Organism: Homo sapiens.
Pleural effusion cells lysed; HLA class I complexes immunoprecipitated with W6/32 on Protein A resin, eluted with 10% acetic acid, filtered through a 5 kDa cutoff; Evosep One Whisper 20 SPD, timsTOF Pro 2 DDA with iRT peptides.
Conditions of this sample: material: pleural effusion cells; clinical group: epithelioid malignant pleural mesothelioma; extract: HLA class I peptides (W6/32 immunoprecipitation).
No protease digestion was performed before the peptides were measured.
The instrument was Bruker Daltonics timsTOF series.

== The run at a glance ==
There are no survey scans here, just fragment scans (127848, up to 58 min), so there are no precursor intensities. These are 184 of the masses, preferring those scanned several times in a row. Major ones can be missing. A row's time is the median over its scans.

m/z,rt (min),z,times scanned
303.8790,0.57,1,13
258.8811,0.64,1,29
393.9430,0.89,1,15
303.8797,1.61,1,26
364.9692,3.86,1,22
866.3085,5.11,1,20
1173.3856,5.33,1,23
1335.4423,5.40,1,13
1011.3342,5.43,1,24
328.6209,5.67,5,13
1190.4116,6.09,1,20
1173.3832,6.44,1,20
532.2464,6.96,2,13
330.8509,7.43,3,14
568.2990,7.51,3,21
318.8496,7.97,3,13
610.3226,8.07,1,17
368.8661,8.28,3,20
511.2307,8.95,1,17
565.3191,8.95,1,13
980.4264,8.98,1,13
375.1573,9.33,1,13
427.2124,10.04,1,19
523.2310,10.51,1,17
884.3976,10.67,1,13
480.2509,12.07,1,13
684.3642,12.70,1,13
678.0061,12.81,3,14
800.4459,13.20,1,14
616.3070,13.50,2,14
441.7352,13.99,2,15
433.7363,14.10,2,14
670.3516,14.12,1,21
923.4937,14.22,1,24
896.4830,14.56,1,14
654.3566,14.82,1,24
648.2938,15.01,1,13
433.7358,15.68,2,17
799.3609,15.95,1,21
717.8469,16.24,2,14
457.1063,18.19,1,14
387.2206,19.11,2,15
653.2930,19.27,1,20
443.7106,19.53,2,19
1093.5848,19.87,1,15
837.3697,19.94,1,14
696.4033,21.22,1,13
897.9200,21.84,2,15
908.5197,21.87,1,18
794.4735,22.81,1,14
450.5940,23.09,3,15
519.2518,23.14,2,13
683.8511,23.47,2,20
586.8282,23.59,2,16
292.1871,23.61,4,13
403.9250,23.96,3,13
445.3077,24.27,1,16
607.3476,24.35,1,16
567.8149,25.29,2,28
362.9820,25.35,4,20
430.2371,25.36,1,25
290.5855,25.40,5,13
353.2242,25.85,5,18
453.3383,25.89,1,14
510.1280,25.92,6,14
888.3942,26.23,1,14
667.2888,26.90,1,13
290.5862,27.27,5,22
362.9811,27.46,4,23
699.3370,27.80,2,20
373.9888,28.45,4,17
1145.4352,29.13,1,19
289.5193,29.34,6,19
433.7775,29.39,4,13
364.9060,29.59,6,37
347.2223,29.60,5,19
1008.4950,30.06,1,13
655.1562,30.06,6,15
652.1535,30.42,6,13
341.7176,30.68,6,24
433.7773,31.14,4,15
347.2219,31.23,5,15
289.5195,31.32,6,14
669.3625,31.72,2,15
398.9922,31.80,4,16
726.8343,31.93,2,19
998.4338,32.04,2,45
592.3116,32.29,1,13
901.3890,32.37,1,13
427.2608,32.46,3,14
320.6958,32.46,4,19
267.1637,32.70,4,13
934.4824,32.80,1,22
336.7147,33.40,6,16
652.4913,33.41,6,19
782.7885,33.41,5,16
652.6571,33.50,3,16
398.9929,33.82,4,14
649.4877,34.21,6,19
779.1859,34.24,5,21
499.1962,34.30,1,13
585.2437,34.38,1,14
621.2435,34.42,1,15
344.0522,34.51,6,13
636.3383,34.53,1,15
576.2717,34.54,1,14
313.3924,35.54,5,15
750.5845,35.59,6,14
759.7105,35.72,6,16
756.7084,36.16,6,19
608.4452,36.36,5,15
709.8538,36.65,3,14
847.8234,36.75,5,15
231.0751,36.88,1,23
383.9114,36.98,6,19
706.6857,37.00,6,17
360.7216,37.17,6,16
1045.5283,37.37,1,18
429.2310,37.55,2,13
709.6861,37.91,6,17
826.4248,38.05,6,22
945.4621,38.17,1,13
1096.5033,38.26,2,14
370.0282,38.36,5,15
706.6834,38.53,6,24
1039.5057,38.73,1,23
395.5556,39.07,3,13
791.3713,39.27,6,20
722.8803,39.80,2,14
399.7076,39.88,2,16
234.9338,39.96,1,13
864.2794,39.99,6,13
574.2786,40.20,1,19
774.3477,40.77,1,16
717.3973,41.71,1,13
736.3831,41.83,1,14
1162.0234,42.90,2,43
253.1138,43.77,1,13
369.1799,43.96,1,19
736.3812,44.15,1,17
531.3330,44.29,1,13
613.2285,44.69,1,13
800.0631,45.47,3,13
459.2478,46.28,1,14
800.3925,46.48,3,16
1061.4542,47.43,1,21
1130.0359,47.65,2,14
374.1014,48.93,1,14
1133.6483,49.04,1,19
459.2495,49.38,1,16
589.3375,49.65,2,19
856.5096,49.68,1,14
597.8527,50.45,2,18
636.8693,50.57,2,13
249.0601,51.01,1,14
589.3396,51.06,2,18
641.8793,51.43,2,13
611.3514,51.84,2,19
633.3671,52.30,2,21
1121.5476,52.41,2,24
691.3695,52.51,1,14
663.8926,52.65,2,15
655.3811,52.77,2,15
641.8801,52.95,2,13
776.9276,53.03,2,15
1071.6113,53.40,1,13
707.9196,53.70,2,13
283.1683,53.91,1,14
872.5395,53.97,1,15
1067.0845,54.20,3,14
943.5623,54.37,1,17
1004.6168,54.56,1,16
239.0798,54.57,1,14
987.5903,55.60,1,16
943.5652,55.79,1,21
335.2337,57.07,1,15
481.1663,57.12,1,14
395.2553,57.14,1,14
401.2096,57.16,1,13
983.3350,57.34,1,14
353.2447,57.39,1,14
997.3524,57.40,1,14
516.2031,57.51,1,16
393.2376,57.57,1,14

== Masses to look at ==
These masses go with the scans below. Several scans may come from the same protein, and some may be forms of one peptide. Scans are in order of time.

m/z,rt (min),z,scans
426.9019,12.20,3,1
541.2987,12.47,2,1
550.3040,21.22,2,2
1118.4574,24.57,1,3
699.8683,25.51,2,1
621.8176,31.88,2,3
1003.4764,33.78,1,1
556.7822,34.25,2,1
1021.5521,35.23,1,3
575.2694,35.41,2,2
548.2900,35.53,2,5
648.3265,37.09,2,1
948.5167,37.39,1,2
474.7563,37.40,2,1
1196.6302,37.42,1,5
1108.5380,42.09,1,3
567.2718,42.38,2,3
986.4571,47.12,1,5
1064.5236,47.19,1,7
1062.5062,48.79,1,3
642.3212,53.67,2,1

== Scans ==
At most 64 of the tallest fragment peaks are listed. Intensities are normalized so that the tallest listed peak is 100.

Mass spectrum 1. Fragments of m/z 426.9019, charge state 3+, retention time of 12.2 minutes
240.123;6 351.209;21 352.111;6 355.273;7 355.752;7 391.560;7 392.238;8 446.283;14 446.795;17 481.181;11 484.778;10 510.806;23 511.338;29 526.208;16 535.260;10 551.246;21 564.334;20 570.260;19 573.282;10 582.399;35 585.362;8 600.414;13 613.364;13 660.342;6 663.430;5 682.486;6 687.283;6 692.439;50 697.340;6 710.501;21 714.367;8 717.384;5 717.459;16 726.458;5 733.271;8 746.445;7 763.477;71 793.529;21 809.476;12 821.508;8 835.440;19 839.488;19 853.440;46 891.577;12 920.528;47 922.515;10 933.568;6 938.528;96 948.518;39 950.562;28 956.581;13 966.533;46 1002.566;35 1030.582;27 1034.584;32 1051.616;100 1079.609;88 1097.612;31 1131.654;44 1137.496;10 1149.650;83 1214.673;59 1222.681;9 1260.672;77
Possible peptides:
1) EEEKAKRLLY: 0.99
Protein: Zinc finger protein 385A (ZNF385A, Q96PM9) (or a close relative)
Assignments: 446.283 is y7²⁺; 510.806 is y8²⁺; 564.334 is y4; 692.439 is y5; 697.340 is b6-H2O; 746.445 is y6-NH3; 763.477 is y6; 853.440 is b7-H2O; 891.577 is y7; 966.533 is b8-H2O; 1002.566 is y8-H2O; 1079.609 is b9-H2O; 1097.612 is b9; 1131.654 is y9-H2O; 1149.650 is y9

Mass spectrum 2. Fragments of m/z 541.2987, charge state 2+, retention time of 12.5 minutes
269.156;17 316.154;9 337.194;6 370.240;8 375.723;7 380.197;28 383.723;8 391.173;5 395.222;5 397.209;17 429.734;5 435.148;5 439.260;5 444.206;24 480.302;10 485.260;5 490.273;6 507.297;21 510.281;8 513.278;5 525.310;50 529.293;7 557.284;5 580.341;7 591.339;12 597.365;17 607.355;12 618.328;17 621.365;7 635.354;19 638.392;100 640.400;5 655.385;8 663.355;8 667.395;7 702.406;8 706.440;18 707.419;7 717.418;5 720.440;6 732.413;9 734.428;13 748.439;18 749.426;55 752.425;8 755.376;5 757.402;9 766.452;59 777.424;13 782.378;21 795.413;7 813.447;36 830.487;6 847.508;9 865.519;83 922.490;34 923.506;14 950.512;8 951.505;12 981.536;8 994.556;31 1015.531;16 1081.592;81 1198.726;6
Possible peptides:
1) SEVQLKQHI: 0.99
Protein: Zinc finger protein 385A (ZNF385A, Q96PM9)
Assignments: 269.156 is y2; 316.154 is b3; 370.240 is int QLK; 380.197 is y3-NH3; 383.723 is y6²⁺; 397.209 is y3; 444.206 is b4; 507.297 is y4-H2O; 525.310 is y4; 529.293 is a5; 557.284 is b5; 621.365 is y5-NH3; 638.392 is y5; 667.395 is b6-H2O; 749.426 is y6-NH3; 766.452 is y6; 795.413 is b7-H2O; 813.447 is b7; 865.519 is y7; 922.490 is a8; 923.506 is a8 13C; 950.512 is b8; 994.556 is y8; 1081.592 is p

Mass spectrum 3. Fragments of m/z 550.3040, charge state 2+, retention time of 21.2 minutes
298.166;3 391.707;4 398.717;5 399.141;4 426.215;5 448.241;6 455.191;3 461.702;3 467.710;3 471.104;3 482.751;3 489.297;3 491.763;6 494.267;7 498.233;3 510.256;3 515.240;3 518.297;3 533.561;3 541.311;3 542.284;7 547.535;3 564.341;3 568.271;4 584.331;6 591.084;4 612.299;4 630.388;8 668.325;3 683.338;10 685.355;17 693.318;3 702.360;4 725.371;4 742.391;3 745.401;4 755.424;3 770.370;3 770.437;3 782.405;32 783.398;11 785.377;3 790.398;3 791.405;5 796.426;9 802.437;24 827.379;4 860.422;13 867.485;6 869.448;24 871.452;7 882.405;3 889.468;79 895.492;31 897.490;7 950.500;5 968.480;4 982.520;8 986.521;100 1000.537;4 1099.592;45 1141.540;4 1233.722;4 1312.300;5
Possible peptides:
1) LPSGDRVAVSV: 0.99
Protein: E3 ubiquitin-protein ligase TRIM56 (TRIM56, Q9BRZ2)
Assignments: 398.717 is b8²⁺; 448.241 is b9²⁺; 482.751 is b10-H2O²⁺; 491.763 is b10²⁺; 612.299 is int PSGDRV; 630.388 is y6; 745.401 is y7; 796.426 is b8; 802.437 is y8; 867.485 is a9; 871.452 is y9-H2O; 889.468 is y9; 895.492 is b9; 982.520 is b10; 986.521 is y10; 1099.592 is p

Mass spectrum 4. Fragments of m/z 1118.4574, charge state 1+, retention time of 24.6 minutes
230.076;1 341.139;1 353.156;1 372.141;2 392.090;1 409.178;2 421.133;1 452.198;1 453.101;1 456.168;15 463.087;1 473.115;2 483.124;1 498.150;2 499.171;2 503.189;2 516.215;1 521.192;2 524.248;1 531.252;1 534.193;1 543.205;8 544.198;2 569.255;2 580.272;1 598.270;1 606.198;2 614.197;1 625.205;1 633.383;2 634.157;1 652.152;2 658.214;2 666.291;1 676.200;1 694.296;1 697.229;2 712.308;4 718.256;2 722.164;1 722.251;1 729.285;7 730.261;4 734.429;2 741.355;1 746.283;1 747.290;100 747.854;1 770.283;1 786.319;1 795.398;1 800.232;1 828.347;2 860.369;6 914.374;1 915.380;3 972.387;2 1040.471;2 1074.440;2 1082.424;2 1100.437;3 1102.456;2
Possible peptides:
1) EEIPENDSW: 0.99
Protein: GDP-fucose protein O-fucosyltransferase 4 (FUT11, Q495W5)
Assignments: 230.076 is int ND; 341.139 is int PEN; 456.168 is int PEND; 503.189 is y4-H2O; 521.192 is y4; 543.205 is int PENDS; 580.272 is b5-H2O; 598.270 is b5; 694.296 is b6-H2O; 712.308 is b6; 729.285 is y6-H2O; 730.261 is y6-NH3; 747.290 is y6; 860.369 is y7; 914.374 is b8; 972.387 is y8-NH3; 1100.437 is p-H2O

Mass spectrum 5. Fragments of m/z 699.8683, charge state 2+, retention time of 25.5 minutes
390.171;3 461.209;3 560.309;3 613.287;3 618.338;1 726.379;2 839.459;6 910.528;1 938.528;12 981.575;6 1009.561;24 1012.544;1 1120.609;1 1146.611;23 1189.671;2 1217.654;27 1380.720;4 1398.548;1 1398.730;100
Possible peptides:
1) RTEPELLVAHAY: 0.99
Protein: Heme oxygenase 1 (HMOX1, P09601)
Assignments: 390.171 is y3; 461.209 is y4; 613.287 is b5; 726.379 is b6; 839.459 is b7; 910.528 is a8; 938.528 is b8; 981.575 is a9; 1009.561 is b9; 1012.544 is y9; 1146.611 is b10; 1189.671 is a11; 1217.654 is b11; 1398.730 is p

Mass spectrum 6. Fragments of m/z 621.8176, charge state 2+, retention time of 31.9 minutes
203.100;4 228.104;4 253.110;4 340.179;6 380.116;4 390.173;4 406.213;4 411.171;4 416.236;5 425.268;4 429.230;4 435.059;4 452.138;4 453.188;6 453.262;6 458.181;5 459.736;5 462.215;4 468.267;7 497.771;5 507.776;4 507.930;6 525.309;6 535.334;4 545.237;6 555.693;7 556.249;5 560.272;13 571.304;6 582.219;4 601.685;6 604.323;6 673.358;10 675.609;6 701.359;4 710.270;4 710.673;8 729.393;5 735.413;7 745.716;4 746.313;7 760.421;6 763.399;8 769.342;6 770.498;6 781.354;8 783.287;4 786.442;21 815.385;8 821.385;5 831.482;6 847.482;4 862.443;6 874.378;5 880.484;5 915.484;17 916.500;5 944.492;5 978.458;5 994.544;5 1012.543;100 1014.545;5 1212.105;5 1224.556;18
Possible peptides:
1) TEPELLVAHAY: 0.99
Protein: Heme oxygenase 1 (HMOX1, P09601)
Assignments: 203.100 is a2; 253.110 is y2; 340.179 is int PEL; 390.173 is y3; 453.262 is int PELL; 497.771 is y9-H2O²⁺; 560.272 is y5; 571.304 is y10²⁺; 673.358 is y6; 786.442 is y7; 915.484 is y8; 916.500 is y8 13C; 994.544 is y9-H2O; 1012.543 is y9

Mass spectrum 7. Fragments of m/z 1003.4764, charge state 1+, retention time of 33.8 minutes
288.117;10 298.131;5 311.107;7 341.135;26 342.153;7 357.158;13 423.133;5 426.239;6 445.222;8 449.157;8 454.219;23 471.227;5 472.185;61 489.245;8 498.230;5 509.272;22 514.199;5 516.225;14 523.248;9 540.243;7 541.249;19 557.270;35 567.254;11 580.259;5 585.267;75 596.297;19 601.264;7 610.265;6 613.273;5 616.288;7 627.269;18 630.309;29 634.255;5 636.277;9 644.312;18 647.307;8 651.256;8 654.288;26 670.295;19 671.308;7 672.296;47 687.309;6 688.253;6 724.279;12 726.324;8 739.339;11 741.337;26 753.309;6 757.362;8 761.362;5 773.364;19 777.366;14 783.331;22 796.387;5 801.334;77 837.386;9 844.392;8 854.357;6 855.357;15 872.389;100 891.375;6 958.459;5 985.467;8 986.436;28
Possible peptides:
1) MPQDLSEAL: 0.98
Protein: Heme oxygenase 1 (HMOX1, P09601)
Assignments: 288.117 is int SEA; 357.158 is b3; 472.185 is b4; 557.270 is a5; 567.254 is b5-H2O; 585.267 is b5; 644.312 is a6; 647.307 is y6; 654.288 is b6-H2O; 670.295 is int PQDLSE; 671.308 is int PQDLSE 13C; 672.296 is b6; 757.362 is y7-H2O; 783.331 is b7-H2O; 801.334 is b7; 844.392 is a8; 854.357 is b8-H2O; 855.357 is b8-NH3; 872.389 is b8; 985.467 is p-H2O; 986.436 is p-NH3

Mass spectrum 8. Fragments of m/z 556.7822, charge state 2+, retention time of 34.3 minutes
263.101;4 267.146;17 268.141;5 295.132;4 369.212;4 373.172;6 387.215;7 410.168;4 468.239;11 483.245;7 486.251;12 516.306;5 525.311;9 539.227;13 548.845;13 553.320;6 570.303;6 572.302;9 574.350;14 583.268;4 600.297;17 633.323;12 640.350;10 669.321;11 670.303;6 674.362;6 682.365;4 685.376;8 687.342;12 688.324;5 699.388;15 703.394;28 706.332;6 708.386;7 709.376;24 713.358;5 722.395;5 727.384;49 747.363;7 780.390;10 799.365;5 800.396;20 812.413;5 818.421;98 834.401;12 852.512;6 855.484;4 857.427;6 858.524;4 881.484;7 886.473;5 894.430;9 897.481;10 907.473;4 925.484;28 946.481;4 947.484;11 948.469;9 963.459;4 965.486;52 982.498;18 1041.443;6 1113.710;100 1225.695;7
Possible peptides:
1) FFDEKLNSL: 0.99
Protein: Serine/threonine-protein phosphatase 2A 65 kDa regulatory subunit A alpha isoform (PPP2R1A, P30153) (or a close relative)
Assignments: 267.146 is a2; 373.172 is int DEK; 410.168 is b3; 483.245 is y8²⁺; 486.251 is int DEKL; 574.350 is y5; 685.376 is y6-H2O; 703.394 is y6; 780.390 is b6; 818.421 is y7; 894.430 is b7; 947.484 is y8-H2O; 948.469 is y8-NH3; 963.459 is b8-H2O; 965.486 is y8

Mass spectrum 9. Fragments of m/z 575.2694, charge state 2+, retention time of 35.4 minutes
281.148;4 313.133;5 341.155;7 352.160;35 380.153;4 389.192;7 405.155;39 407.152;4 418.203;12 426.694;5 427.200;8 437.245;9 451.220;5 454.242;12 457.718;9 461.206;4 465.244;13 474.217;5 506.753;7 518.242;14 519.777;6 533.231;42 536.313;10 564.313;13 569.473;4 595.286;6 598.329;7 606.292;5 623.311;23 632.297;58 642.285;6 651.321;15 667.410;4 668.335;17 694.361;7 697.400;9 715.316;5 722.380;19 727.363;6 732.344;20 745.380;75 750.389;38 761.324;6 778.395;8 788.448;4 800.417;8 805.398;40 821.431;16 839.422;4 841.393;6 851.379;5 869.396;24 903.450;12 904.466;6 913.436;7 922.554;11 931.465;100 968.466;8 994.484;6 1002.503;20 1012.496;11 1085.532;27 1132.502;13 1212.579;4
Possible peptides:
1) M[Oxidation]AWLVDHVY: 0.99
Protein: Serine/threonine-protein phosphatase 2A 65 kDa regulatory subunit A alpha isoform (PPP2R1A, P30153) (or a close relative)
Assignments: 281.148 is y2; 341.155 is b3-CH4SO; 352.160 is int VDH; 405.155 is b3; 418.203 is y3; 454.242 is b4-CH4SO; 465.244 is int LVDH; 518.242 is b4; 533.231 is y4; 632.297 is y5; 668.335 is b6-CH4SO; 727.363 is y6-H2O; 732.344 is b6; 745.380 is y6; 805.398 is b7-CH4SO; 841.393 is a7; 851.379 is b7-H2O; 869.396 is b7; 904.466 is b8-CH4SO; 913.436 is y7-H2O; 931.465 is y7; 968.466 is b8; 1002.503 is y8

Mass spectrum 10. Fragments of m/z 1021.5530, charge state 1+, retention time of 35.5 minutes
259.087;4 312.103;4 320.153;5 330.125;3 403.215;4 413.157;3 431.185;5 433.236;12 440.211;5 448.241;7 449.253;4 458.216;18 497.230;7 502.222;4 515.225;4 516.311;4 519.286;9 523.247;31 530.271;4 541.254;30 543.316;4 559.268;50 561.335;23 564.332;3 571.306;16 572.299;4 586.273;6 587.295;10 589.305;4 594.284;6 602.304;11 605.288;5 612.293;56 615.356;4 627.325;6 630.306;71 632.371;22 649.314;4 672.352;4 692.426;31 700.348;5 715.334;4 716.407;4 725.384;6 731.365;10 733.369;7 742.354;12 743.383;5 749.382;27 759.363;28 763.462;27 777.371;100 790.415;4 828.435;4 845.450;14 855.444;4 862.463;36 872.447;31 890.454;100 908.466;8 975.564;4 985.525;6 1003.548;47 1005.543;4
Possible peptides:
1) EEAKTAFLL: 0.99
Protein: Heme oxygenase 1 (HMOX1, P09601)
Assignments: 259.087 is b2; 320.153 is int TAF; 330.125 is b3; 433.236 is int TAFL; 440.211 is b4-H2O; 458.216 is b4; 541.254 is b5-H2O; 559.268 is b5; 564.332 is y5; 602.304 is a6; 612.293 is b6-H2O; 630.306 is b6; 692.426 is y6; 749.382 is a7; 759.363 is b7-H2O; 763.462 is y7; 777.371 is b7; 862.463 is a8; 872.447 is b8-H2O; 890.454 is b8; 1003.548 is p-H2O

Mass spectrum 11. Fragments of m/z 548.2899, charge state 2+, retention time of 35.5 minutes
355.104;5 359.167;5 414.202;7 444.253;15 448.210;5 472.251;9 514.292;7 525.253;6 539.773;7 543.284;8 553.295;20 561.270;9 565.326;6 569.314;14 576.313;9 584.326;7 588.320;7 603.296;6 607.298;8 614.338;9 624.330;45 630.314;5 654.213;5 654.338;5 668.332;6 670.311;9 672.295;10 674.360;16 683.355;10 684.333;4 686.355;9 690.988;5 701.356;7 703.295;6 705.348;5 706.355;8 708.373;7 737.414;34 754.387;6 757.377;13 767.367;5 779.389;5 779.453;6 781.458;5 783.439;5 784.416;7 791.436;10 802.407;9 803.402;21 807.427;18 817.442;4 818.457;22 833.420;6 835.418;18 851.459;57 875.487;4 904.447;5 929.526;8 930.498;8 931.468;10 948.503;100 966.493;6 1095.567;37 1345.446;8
Possible peptides:
1) FPNIASATKF: 0.99
Protein: Heme oxygenase 1 (HMOX1, P09601)
Assignments: 359.167 is b3; 444.253 is a4; 472.251 is b4; 539.773 is p-NH3²⁺; 543.284 is b5; 553.295 is y5; 607.298 is y6-NH3; 624.330 is y6; 630.314 is b6; 683.355 is b7-H2O; 684.333 is b7-NH3; 701.356 is b7; 737.414 is y7; 802.407 is b8; 851.459 is y8; 930.498 is b9; 931.468 is y9-NH3; 948.503 is y9; 1095.567 is p

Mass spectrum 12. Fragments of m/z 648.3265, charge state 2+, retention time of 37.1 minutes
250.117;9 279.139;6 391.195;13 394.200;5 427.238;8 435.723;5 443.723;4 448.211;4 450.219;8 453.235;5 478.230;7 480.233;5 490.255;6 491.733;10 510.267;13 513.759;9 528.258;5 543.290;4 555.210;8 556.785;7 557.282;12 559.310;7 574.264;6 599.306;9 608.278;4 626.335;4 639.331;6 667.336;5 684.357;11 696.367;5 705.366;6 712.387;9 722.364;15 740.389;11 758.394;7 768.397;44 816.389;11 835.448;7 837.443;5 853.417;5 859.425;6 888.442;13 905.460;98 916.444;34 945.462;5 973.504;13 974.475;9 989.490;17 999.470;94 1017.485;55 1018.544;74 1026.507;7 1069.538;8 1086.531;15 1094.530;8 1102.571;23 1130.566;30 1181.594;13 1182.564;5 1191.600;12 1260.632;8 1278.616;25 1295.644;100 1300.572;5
Possible peptides:
1) NYLHRMTTLF: 0.99
Protein: Serine/threonine-protein phosphatase 2A 65 kDa regulatory subunit A alpha isoform (PPP2R1A, P30153) (or a close relative)
Assignments: 250.117 is a2; 391.195 is b3; 450.219 is b7-NH3²⁺; 453.235 is y7²⁺; 528.258 is b4; 556.785 is b9-H2O²⁺; 557.282 is b9-NH3²⁺; 639.331 is p-H2O²⁺; 667.336 is b5-NH3; 684.357 is b5; 768.397 is y6; 888.442 is y7-NH3; 905.460 is y7; 916.444 is b7; 989.490 is a8; 999.470 is b8-H2O; 1017.485 is b8; 1018.544 is y8; 1102.571 is a9; 1130.566 is b9; 1181.594 is y9; 1295.644 is p

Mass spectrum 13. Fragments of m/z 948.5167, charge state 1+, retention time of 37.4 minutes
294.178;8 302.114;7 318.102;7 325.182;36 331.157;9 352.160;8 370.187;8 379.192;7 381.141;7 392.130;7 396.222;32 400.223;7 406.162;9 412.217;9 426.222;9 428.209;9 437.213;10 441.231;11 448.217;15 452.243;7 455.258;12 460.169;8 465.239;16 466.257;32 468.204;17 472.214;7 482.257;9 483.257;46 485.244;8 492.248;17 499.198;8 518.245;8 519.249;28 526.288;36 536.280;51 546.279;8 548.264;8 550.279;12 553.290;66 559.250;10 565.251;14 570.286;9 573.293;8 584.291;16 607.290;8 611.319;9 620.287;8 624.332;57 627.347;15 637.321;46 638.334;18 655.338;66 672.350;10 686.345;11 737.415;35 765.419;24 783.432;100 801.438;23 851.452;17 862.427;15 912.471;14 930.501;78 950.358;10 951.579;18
Compared with scan 11, the neutral mass is about 147.06 Da lighter. Recurring here: that scan's y5, y6, y7 and y8. Shifted by that mass: that scan's b5 to 396.222 (b4 here), b6 to 483.257 (b5 here), b8 to 655.338 (b7 here), b9 to 783.432 (b8 here).
Possible peptides:
1) PNIASATKF: 0.99
Protein: Heme oxygenase 1 (HMOX1, P09601)
Assignments: 294.178 is y2; 325.182 is b3; 331.157 is int ASAT; 379.192 is b4-NH3; 396.222 is b4; 455.258 is a5; 465.239 is b5-H2O; 466.257 is y4; 483.257 is b5; 536.280 is b6-H2O; 553.290 is y5; 607.290 is y6-NH3; 624.332 is y6; 627.347 is a7; 637.321 is b7-H2O; 638.334 is b7-H2O 13C; 655.338 is b7; 737.415 is y7; 765.419 is b8-H2O; 783.432 is b8; 851.452 is y8; 930.501 is p-H2O

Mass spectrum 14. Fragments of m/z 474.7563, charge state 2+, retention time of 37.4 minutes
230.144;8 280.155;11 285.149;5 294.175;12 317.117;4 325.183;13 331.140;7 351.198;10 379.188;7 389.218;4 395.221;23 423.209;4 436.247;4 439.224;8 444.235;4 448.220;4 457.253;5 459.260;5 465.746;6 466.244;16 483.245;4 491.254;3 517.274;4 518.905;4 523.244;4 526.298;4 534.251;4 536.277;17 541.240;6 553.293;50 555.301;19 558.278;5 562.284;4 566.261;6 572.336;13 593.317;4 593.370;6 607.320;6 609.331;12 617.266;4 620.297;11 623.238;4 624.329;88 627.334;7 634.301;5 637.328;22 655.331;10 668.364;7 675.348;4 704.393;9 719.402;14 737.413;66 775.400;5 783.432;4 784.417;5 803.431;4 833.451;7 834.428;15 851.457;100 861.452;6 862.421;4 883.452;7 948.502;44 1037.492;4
Same neutral mass as scan 13, in a different charge state and at about the same time. The peaks in common include that scan's b5, b7, b8, y2, y5, y6, y7 and y8.
Possible peptides:
1) PNIASATKF: 0.99
Protein: Heme oxygenase 1 (HMOX1, P09601)
Assignments: 230.144 is int TK; 294.175 is y2; 325.183 is b3; 379.188 is b4-NH3; 395.221 is y3; 465.746 is p-H2O²⁺; 466.244 is p-NH3²⁺; 483.245 is b5; 536.277 is b6-H2O; 553.293 is y5; 624.329 is y6; 627.334 is a7; 637.328 is b7-H2O; 655.331 is b7; 719.402 is y7-H2O; 737.413 is y7; 783.432 is b8; 833.451 is y8-H2O; 834.428 is y8-NH3; 851.457 is y8; 948.502 is p

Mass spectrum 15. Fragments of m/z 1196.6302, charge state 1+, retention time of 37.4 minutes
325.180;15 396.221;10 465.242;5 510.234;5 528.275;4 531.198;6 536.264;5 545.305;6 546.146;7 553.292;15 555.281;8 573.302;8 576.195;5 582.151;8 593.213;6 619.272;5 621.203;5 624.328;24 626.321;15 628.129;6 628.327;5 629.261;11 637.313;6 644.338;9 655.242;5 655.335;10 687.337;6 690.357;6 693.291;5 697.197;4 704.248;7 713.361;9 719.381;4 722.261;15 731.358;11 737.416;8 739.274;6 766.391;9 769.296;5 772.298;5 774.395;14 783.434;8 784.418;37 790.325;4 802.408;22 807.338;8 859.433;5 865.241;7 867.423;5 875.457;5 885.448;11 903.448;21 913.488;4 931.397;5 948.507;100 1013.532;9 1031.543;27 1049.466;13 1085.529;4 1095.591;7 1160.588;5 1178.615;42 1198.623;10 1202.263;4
Against scan 11, the neutral mass is about 101.06 Da heavier. Shared peaks include that scan's y5, y6, y7 and y9. Shifted by that mass: that scan's b4 to 573.302 (b5 here), b5 to 644.338 (b6 here), b6 to 731.358 (b7 here), b7 to 802.408 (b8 here), b8 to 903.448 (b9 here).
Possible peptides:
1) TFPNIASATKF: 0.99
Protein: Heme oxygenase 1 (HMOX1, P09601)
Assignments: 325.180 is int PNI; 396.221 is int PNIA; 536.264 is y5-NH3; 545.305 is a5; 553.292 is y5; 555.281 is b5-H2O; 573.302 is b5; 624.328 is y6; 626.321 is b6-H2O; 644.338 is b6; 713.361 is b7-H2O; 731.358 is b7; 737.416 is y7; 802.408 is b8; 875.457 is a9; 885.448 is b9-H2O; 903.448 is b9; 948.507 is y9; 1013.532 is b10-H2O; 1031.543 is b10; 1095.591 is y10; 1178.615 is p-H2O

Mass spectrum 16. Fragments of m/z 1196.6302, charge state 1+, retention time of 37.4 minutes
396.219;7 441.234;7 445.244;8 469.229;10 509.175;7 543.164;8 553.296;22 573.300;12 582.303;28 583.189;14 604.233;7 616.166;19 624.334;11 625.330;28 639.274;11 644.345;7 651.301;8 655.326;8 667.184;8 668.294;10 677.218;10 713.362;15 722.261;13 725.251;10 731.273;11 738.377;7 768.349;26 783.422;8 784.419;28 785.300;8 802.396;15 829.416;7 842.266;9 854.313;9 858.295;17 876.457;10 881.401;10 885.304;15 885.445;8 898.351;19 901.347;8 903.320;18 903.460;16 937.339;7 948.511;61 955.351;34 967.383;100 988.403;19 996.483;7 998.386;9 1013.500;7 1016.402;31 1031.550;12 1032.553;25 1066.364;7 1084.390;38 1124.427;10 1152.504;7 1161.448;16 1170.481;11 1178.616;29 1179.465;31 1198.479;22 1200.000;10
The same precursor as scan 15 and at about the same time. Recurring here: scan 15's b5, b6, b8, b9, b10, y5, y6 and y9.
Possible peptides:
1) TFPNIASATKF: 0.98
Protein: Heme oxygenase 1 (HMOX1, P09601)
Assignments: 396.219 is int PNIA; 553.296 is y5; 573.300 is b5; 624.334 is y6; 644.345 is b6; 713.362 is b7-H2O; 802.396 is b8; 885.445 is b9-H2O; 903.460 is b9; 948.511 is y9; 1031.550 is b10; 1178.616 is p-H2O

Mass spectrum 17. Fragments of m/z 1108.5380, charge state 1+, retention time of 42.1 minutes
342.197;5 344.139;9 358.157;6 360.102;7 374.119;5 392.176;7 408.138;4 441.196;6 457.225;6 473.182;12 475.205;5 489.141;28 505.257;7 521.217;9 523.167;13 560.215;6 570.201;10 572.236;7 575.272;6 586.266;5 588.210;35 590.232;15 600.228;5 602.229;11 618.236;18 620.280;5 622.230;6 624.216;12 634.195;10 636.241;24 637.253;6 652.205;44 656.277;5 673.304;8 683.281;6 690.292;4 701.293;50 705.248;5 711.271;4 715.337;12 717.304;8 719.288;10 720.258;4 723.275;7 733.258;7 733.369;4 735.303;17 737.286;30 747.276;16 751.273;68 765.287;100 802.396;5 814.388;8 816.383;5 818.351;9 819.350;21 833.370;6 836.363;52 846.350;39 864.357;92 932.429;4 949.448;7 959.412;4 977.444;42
Possible peptides:
1) IYDEDEVLL: 0.99
Protein: Serine/threonine-protein phosphatase 2A 65 kDa regulatory subunit A alpha isoform (PPP2R1A, P30153) (or a close relative)
Assignments: 342.197 is int EVL; 344.139 is int DEV; 360.102 is int DED; 374.119 is int EDE; 392.176 is b3; 408.138 is int YDE; 457.225 is int DEVL; 473.182 is int EDEV; 489.141 is int DEDE; 521.217 is b4; 523.167 is int YDED; 618.236 is b5-H2O; 636.241 is b5; 637.253 is b5 13C; 737.286 is a6; 747.276 is b6-H2O; 765.287 is b6; 814.388 is y7-H2O; 836.363 is a7; 846.350 is b7-H2O; 864.357 is b7; 949.448 is a8; 959.412 is b8-H2O; 977.444 is b8

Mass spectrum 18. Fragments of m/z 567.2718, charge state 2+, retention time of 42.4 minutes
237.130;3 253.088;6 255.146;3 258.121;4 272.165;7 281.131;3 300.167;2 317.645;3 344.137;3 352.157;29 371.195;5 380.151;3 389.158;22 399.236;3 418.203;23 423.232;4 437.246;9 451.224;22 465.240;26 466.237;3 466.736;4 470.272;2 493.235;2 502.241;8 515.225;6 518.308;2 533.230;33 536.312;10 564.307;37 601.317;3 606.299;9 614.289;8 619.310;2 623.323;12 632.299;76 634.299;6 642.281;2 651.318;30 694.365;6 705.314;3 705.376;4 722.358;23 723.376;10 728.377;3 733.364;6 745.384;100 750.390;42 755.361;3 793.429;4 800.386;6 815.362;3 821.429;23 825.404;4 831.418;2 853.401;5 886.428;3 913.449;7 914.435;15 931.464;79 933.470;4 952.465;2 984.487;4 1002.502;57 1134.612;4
Against scan 9, this peptide measures about 16.00 Da lighter. Shared peaks include that scan's y3, y4, y5, y6, y7 and y8. Moved by the same mass: that scan's b3 to 389.158, b4 to 502.241, b7 to 853.401, b8 to 952.465.
Possible peptides:
1) MAWLVDHVY: 0.99
Protein: Serine/threonine-protein phosphatase 2A 65 kDa regulatory subunit A alpha isoform (PPP2R1A, P30153) (or a close relative)
Assignments: 237.130 is int HV; 253.088 is int DH; 258.121 is y4-H2O²⁺; 300.167 is int WL; 352.157 is int VDH; 389.158 is b3; 399.236 is int WLV; 418.203 is y3; 451.224 is int VDHV; 465.240 is int LVDH; 466.237 is y7²⁺; 470.272 is int AWLV; 502.241 is b4; 515.225 is y4-H2O; 533.230 is y4; 601.317 is b5; 614.289 is y5-H2O; 632.299 is y5; 745.384 is y6; 825.404 is a7; 853.401 is b7; 913.449 is y7-H2O; 931.464 is y7; 952.465 is b8; 984.487 is y8-H2O; 1002.502 is y8

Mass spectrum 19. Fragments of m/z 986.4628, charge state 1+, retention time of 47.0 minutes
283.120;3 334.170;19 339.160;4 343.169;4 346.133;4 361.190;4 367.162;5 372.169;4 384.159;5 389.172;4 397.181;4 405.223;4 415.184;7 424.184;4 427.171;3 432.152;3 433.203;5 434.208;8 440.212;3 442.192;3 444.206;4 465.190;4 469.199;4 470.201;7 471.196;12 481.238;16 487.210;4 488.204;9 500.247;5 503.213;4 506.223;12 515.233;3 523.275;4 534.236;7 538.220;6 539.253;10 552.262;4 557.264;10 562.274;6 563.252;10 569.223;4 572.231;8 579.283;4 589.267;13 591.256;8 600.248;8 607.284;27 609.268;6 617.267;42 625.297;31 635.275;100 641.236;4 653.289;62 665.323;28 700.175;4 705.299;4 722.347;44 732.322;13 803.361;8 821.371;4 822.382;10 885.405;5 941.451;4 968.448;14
Possible peptides:
1) TYGPSFPAF: 0.99
Protein: Ral GTPase-activating protein subunit beta (RALGAPB, Q86X10)
Assignments: 334.170 is y3; 389.172 is int GPSF; 481.238 is y4; 488.204 is b5-H2O; 500.247 is int PSFPA; 506.223 is b5; 625.297 is a6; 635.275 is b6-H2O; 653.289 is b6; 665.323 is y6; 722.347 is y7; 732.322 is b7-H2O; 803.361 is b8-H2O; 821.371 is b8; 885.405 is y8; 968.448 is p-H2O

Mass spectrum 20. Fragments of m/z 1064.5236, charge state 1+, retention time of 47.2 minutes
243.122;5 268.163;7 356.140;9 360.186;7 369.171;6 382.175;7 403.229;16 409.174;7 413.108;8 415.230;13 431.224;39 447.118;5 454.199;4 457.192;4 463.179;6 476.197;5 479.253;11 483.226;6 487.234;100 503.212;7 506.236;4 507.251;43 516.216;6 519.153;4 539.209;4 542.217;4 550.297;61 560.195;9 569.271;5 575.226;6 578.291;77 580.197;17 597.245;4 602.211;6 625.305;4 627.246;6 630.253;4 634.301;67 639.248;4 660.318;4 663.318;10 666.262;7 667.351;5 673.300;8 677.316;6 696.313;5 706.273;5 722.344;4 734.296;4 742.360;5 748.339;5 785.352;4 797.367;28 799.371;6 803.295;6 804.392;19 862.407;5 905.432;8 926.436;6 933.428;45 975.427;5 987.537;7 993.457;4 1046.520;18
Possible peptides:
1) APVYFPEEL: 0.99
Protein: Heme oxygenase 1 (HMOX1, P09601)
Assignments: 268.163 is b3; 356.140 is int PEE; 360.186 is int PVY; 403.229 is a4; 431.224 is b4; 487.234 is y4; 503.212 is int FPEE; 507.251 is int PVYF; 550.297 is a5; 578.291 is b5; 634.301 is y5; 797.367 is y6; 905.432 is a8; 933.428 is b8

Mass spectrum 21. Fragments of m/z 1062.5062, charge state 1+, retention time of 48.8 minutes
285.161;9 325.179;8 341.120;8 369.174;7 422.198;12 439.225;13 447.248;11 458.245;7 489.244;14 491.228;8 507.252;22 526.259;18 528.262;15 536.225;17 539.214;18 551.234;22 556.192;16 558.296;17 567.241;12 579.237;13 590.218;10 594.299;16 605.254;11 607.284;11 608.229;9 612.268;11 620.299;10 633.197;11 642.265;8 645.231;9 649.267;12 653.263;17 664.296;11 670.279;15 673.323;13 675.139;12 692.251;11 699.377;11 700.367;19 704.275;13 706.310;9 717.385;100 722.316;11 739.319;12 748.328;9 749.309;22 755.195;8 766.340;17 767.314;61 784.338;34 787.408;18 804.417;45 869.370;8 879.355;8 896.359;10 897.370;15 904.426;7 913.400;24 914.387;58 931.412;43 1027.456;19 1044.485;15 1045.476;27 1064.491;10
Possible peptides:
1) EESPLNNFL: 0.99
Protein: GDP-fucose protein O-fucosyltransferase 4 (FUT11, Q495W5)
Assignments: 325.179 is int PLN; 439.225 is int PLNN; 489.244 is y4-H2O; 507.252 is y4; 653.263 is b6-NH3; 700.367 is y6-NH3; 717.385 is y6; 767.314 is b7-NH3; 784.338 is b7; 804.417 is y7; 913.400 is b8-H2O; 914.387 is b8-NH3; 931.412 is b8; 1044.485 is p-H2O; 1045.476 is p-NH3

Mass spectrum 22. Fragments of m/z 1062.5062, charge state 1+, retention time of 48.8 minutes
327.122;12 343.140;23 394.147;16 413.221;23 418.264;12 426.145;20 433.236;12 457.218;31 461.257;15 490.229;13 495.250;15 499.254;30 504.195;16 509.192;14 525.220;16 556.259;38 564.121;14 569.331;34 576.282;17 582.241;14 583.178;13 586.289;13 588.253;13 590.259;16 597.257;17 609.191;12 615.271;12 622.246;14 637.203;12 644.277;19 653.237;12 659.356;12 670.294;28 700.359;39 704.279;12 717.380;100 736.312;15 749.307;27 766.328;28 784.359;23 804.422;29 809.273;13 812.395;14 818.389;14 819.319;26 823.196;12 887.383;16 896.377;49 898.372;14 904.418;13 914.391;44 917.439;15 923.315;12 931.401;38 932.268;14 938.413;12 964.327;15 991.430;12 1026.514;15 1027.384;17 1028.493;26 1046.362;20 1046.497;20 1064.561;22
The same precursor as scan 21 and at about the same time. Recurring here: that scan's b8, y6 and y7.
Possible peptides:
1) EESPLNNFL: 0.99
Protein: GDP-fucose protein O-fucosyltransferase 4 (FUT11, Q495W5)
Assignments: 490.229 is y4-NH3; 556.259 is b5; 586.289 is int PLNNF; 670.294 is b6; 700.359 is y6-NH3; 717.380 is y6; 766.328 is b7-H2O; 784.359 is b7; 804.422 is y7; 914.391 is b8-NH3; 931.401 is b8

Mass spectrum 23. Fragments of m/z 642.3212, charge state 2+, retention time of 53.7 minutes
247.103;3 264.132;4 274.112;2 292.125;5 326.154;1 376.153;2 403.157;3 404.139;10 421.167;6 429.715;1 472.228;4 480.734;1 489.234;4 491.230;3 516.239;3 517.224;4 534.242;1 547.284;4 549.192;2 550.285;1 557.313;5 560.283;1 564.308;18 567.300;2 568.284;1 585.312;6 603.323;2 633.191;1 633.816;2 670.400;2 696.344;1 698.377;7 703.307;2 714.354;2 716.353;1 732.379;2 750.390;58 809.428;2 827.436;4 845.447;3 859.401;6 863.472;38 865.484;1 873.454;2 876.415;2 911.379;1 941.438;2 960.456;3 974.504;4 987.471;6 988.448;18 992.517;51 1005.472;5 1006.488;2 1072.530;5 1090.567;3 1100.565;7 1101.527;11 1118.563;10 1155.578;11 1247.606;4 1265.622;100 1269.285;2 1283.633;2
Possible peptides:
1) QYEIWRELF: 0.99
Protein: Platelet-activating factor acetylhydrolase IB subunit alpha2 (PAFAH1B2, P68402)
Assignments: 264.132 is a2; 274.112 is b2-H2O; 292.125 is b2; 403.157 is b3-H2O; 404.139 is b3-NH3; 421.167 is b3; 429.715 is b6-H2O²⁺; 472.228 is int WRE; 516.239 is b4-H2O; 517.224 is b4-NH3; 534.242 is b4; 547.284 is y4-NH3; 564.308 is y4; 585.312 is int EIWR; 633.816 is p-NH3²⁺; 703.307 is b5-NH3; 732.379 is y5-H2O; 750.390 is y5; 845.447 is y6-H2O; 859.401 is b6-NH3; 863.472 is y6; 876.415 is b6; 974.504 is y7-H2O; 987.471 is b7-H2O; 988.448 is b7-NH3; 992.517 is y7; 1005.472 is b7; 1006.488 is b7 13C; 1090.567 is a8; 1100.565 is b8-H2O; 1101.527 is b8-NH3; 1118.563 is b8; 1155.578 is y8; 1283.633 is p

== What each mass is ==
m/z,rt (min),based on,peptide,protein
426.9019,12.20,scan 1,EEEKAKRLLY,ZNF385A (or a close relative)
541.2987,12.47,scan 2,SEVQLKQHI,ZNF385A
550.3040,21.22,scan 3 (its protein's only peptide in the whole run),LPSGDRVAVSV,TRIM56 (rests on one peptide)
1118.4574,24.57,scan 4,EEIPENDSW,FUT11
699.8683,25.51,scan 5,RTEPELLVAHAY,HMOX1
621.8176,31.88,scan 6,TEPELLVAHAY,HMOX1
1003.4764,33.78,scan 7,MPQDLSEAL,HMOX1
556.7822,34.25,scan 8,FFDEKLNSL,PPP2R1A (or a close relative)
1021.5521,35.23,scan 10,EEAKTAFLL,HMOX1
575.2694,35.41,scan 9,M[Oxidation]AWLVDHVY,PPP2R1A (or a close relative)
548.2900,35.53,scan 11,FPNIASATKF,HMOX1
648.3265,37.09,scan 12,NYLHRMTTLF,PPP2R1A (or a close relative)
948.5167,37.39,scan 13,PNIASATKF,HMOX1
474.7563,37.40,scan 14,PNIASATKF,HMOX1
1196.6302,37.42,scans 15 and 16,TFPNIASATKF,HMOX1
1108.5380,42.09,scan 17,IYDEDEVLL,PPP2R1A (or a close relative)
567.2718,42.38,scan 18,MAWLVDHVY,PPP2R1A (or a close relative)
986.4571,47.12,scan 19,TYGPSFPAF,RALGAPB
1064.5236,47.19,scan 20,APVYFPEEL,HMOX1
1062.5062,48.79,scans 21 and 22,EESPLNNFL,FUT11
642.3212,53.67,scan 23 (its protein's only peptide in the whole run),QYEIWRELF,PAFAH1B2 (rests on one peptide)

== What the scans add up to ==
- Scans 1 and 2: 2 peptides of Zinc finger protein 385A (ZNF385A, Q96PM9). These scans cover residues 193-202 and 272-280 of its 386 residues. 1 of the peptides could also come from a close relative.
- Scans 4, 21 and 22: 2 peptides of GDP-fucose protein O-fucosyltransferase 4 (FUT11, Q495W5). These scans cover residues 147-155 and 438-446 of its 492 residues.
- Scans 5, 6, 7, 10, 11, 13, 14, 15, 16 and 20: 8 peptides of Heme oxygenase 1 (HMOX1, P09601). These scans cover residues 9-17, 75-83, 123-134, 168-178 and 201-209 of its 288 residues.
- Scans 8, 9, 12, 17 and 18: 4 peptides of Serine/threonine-protein phosphatase 2A 65 kDa regulatory subunit A alpha isoform (PPP2R1A, P30153). These scans cover residues 59-67, 438-446, 448-456 and 494-503 of its 589 residues. Each could also come from a close relative.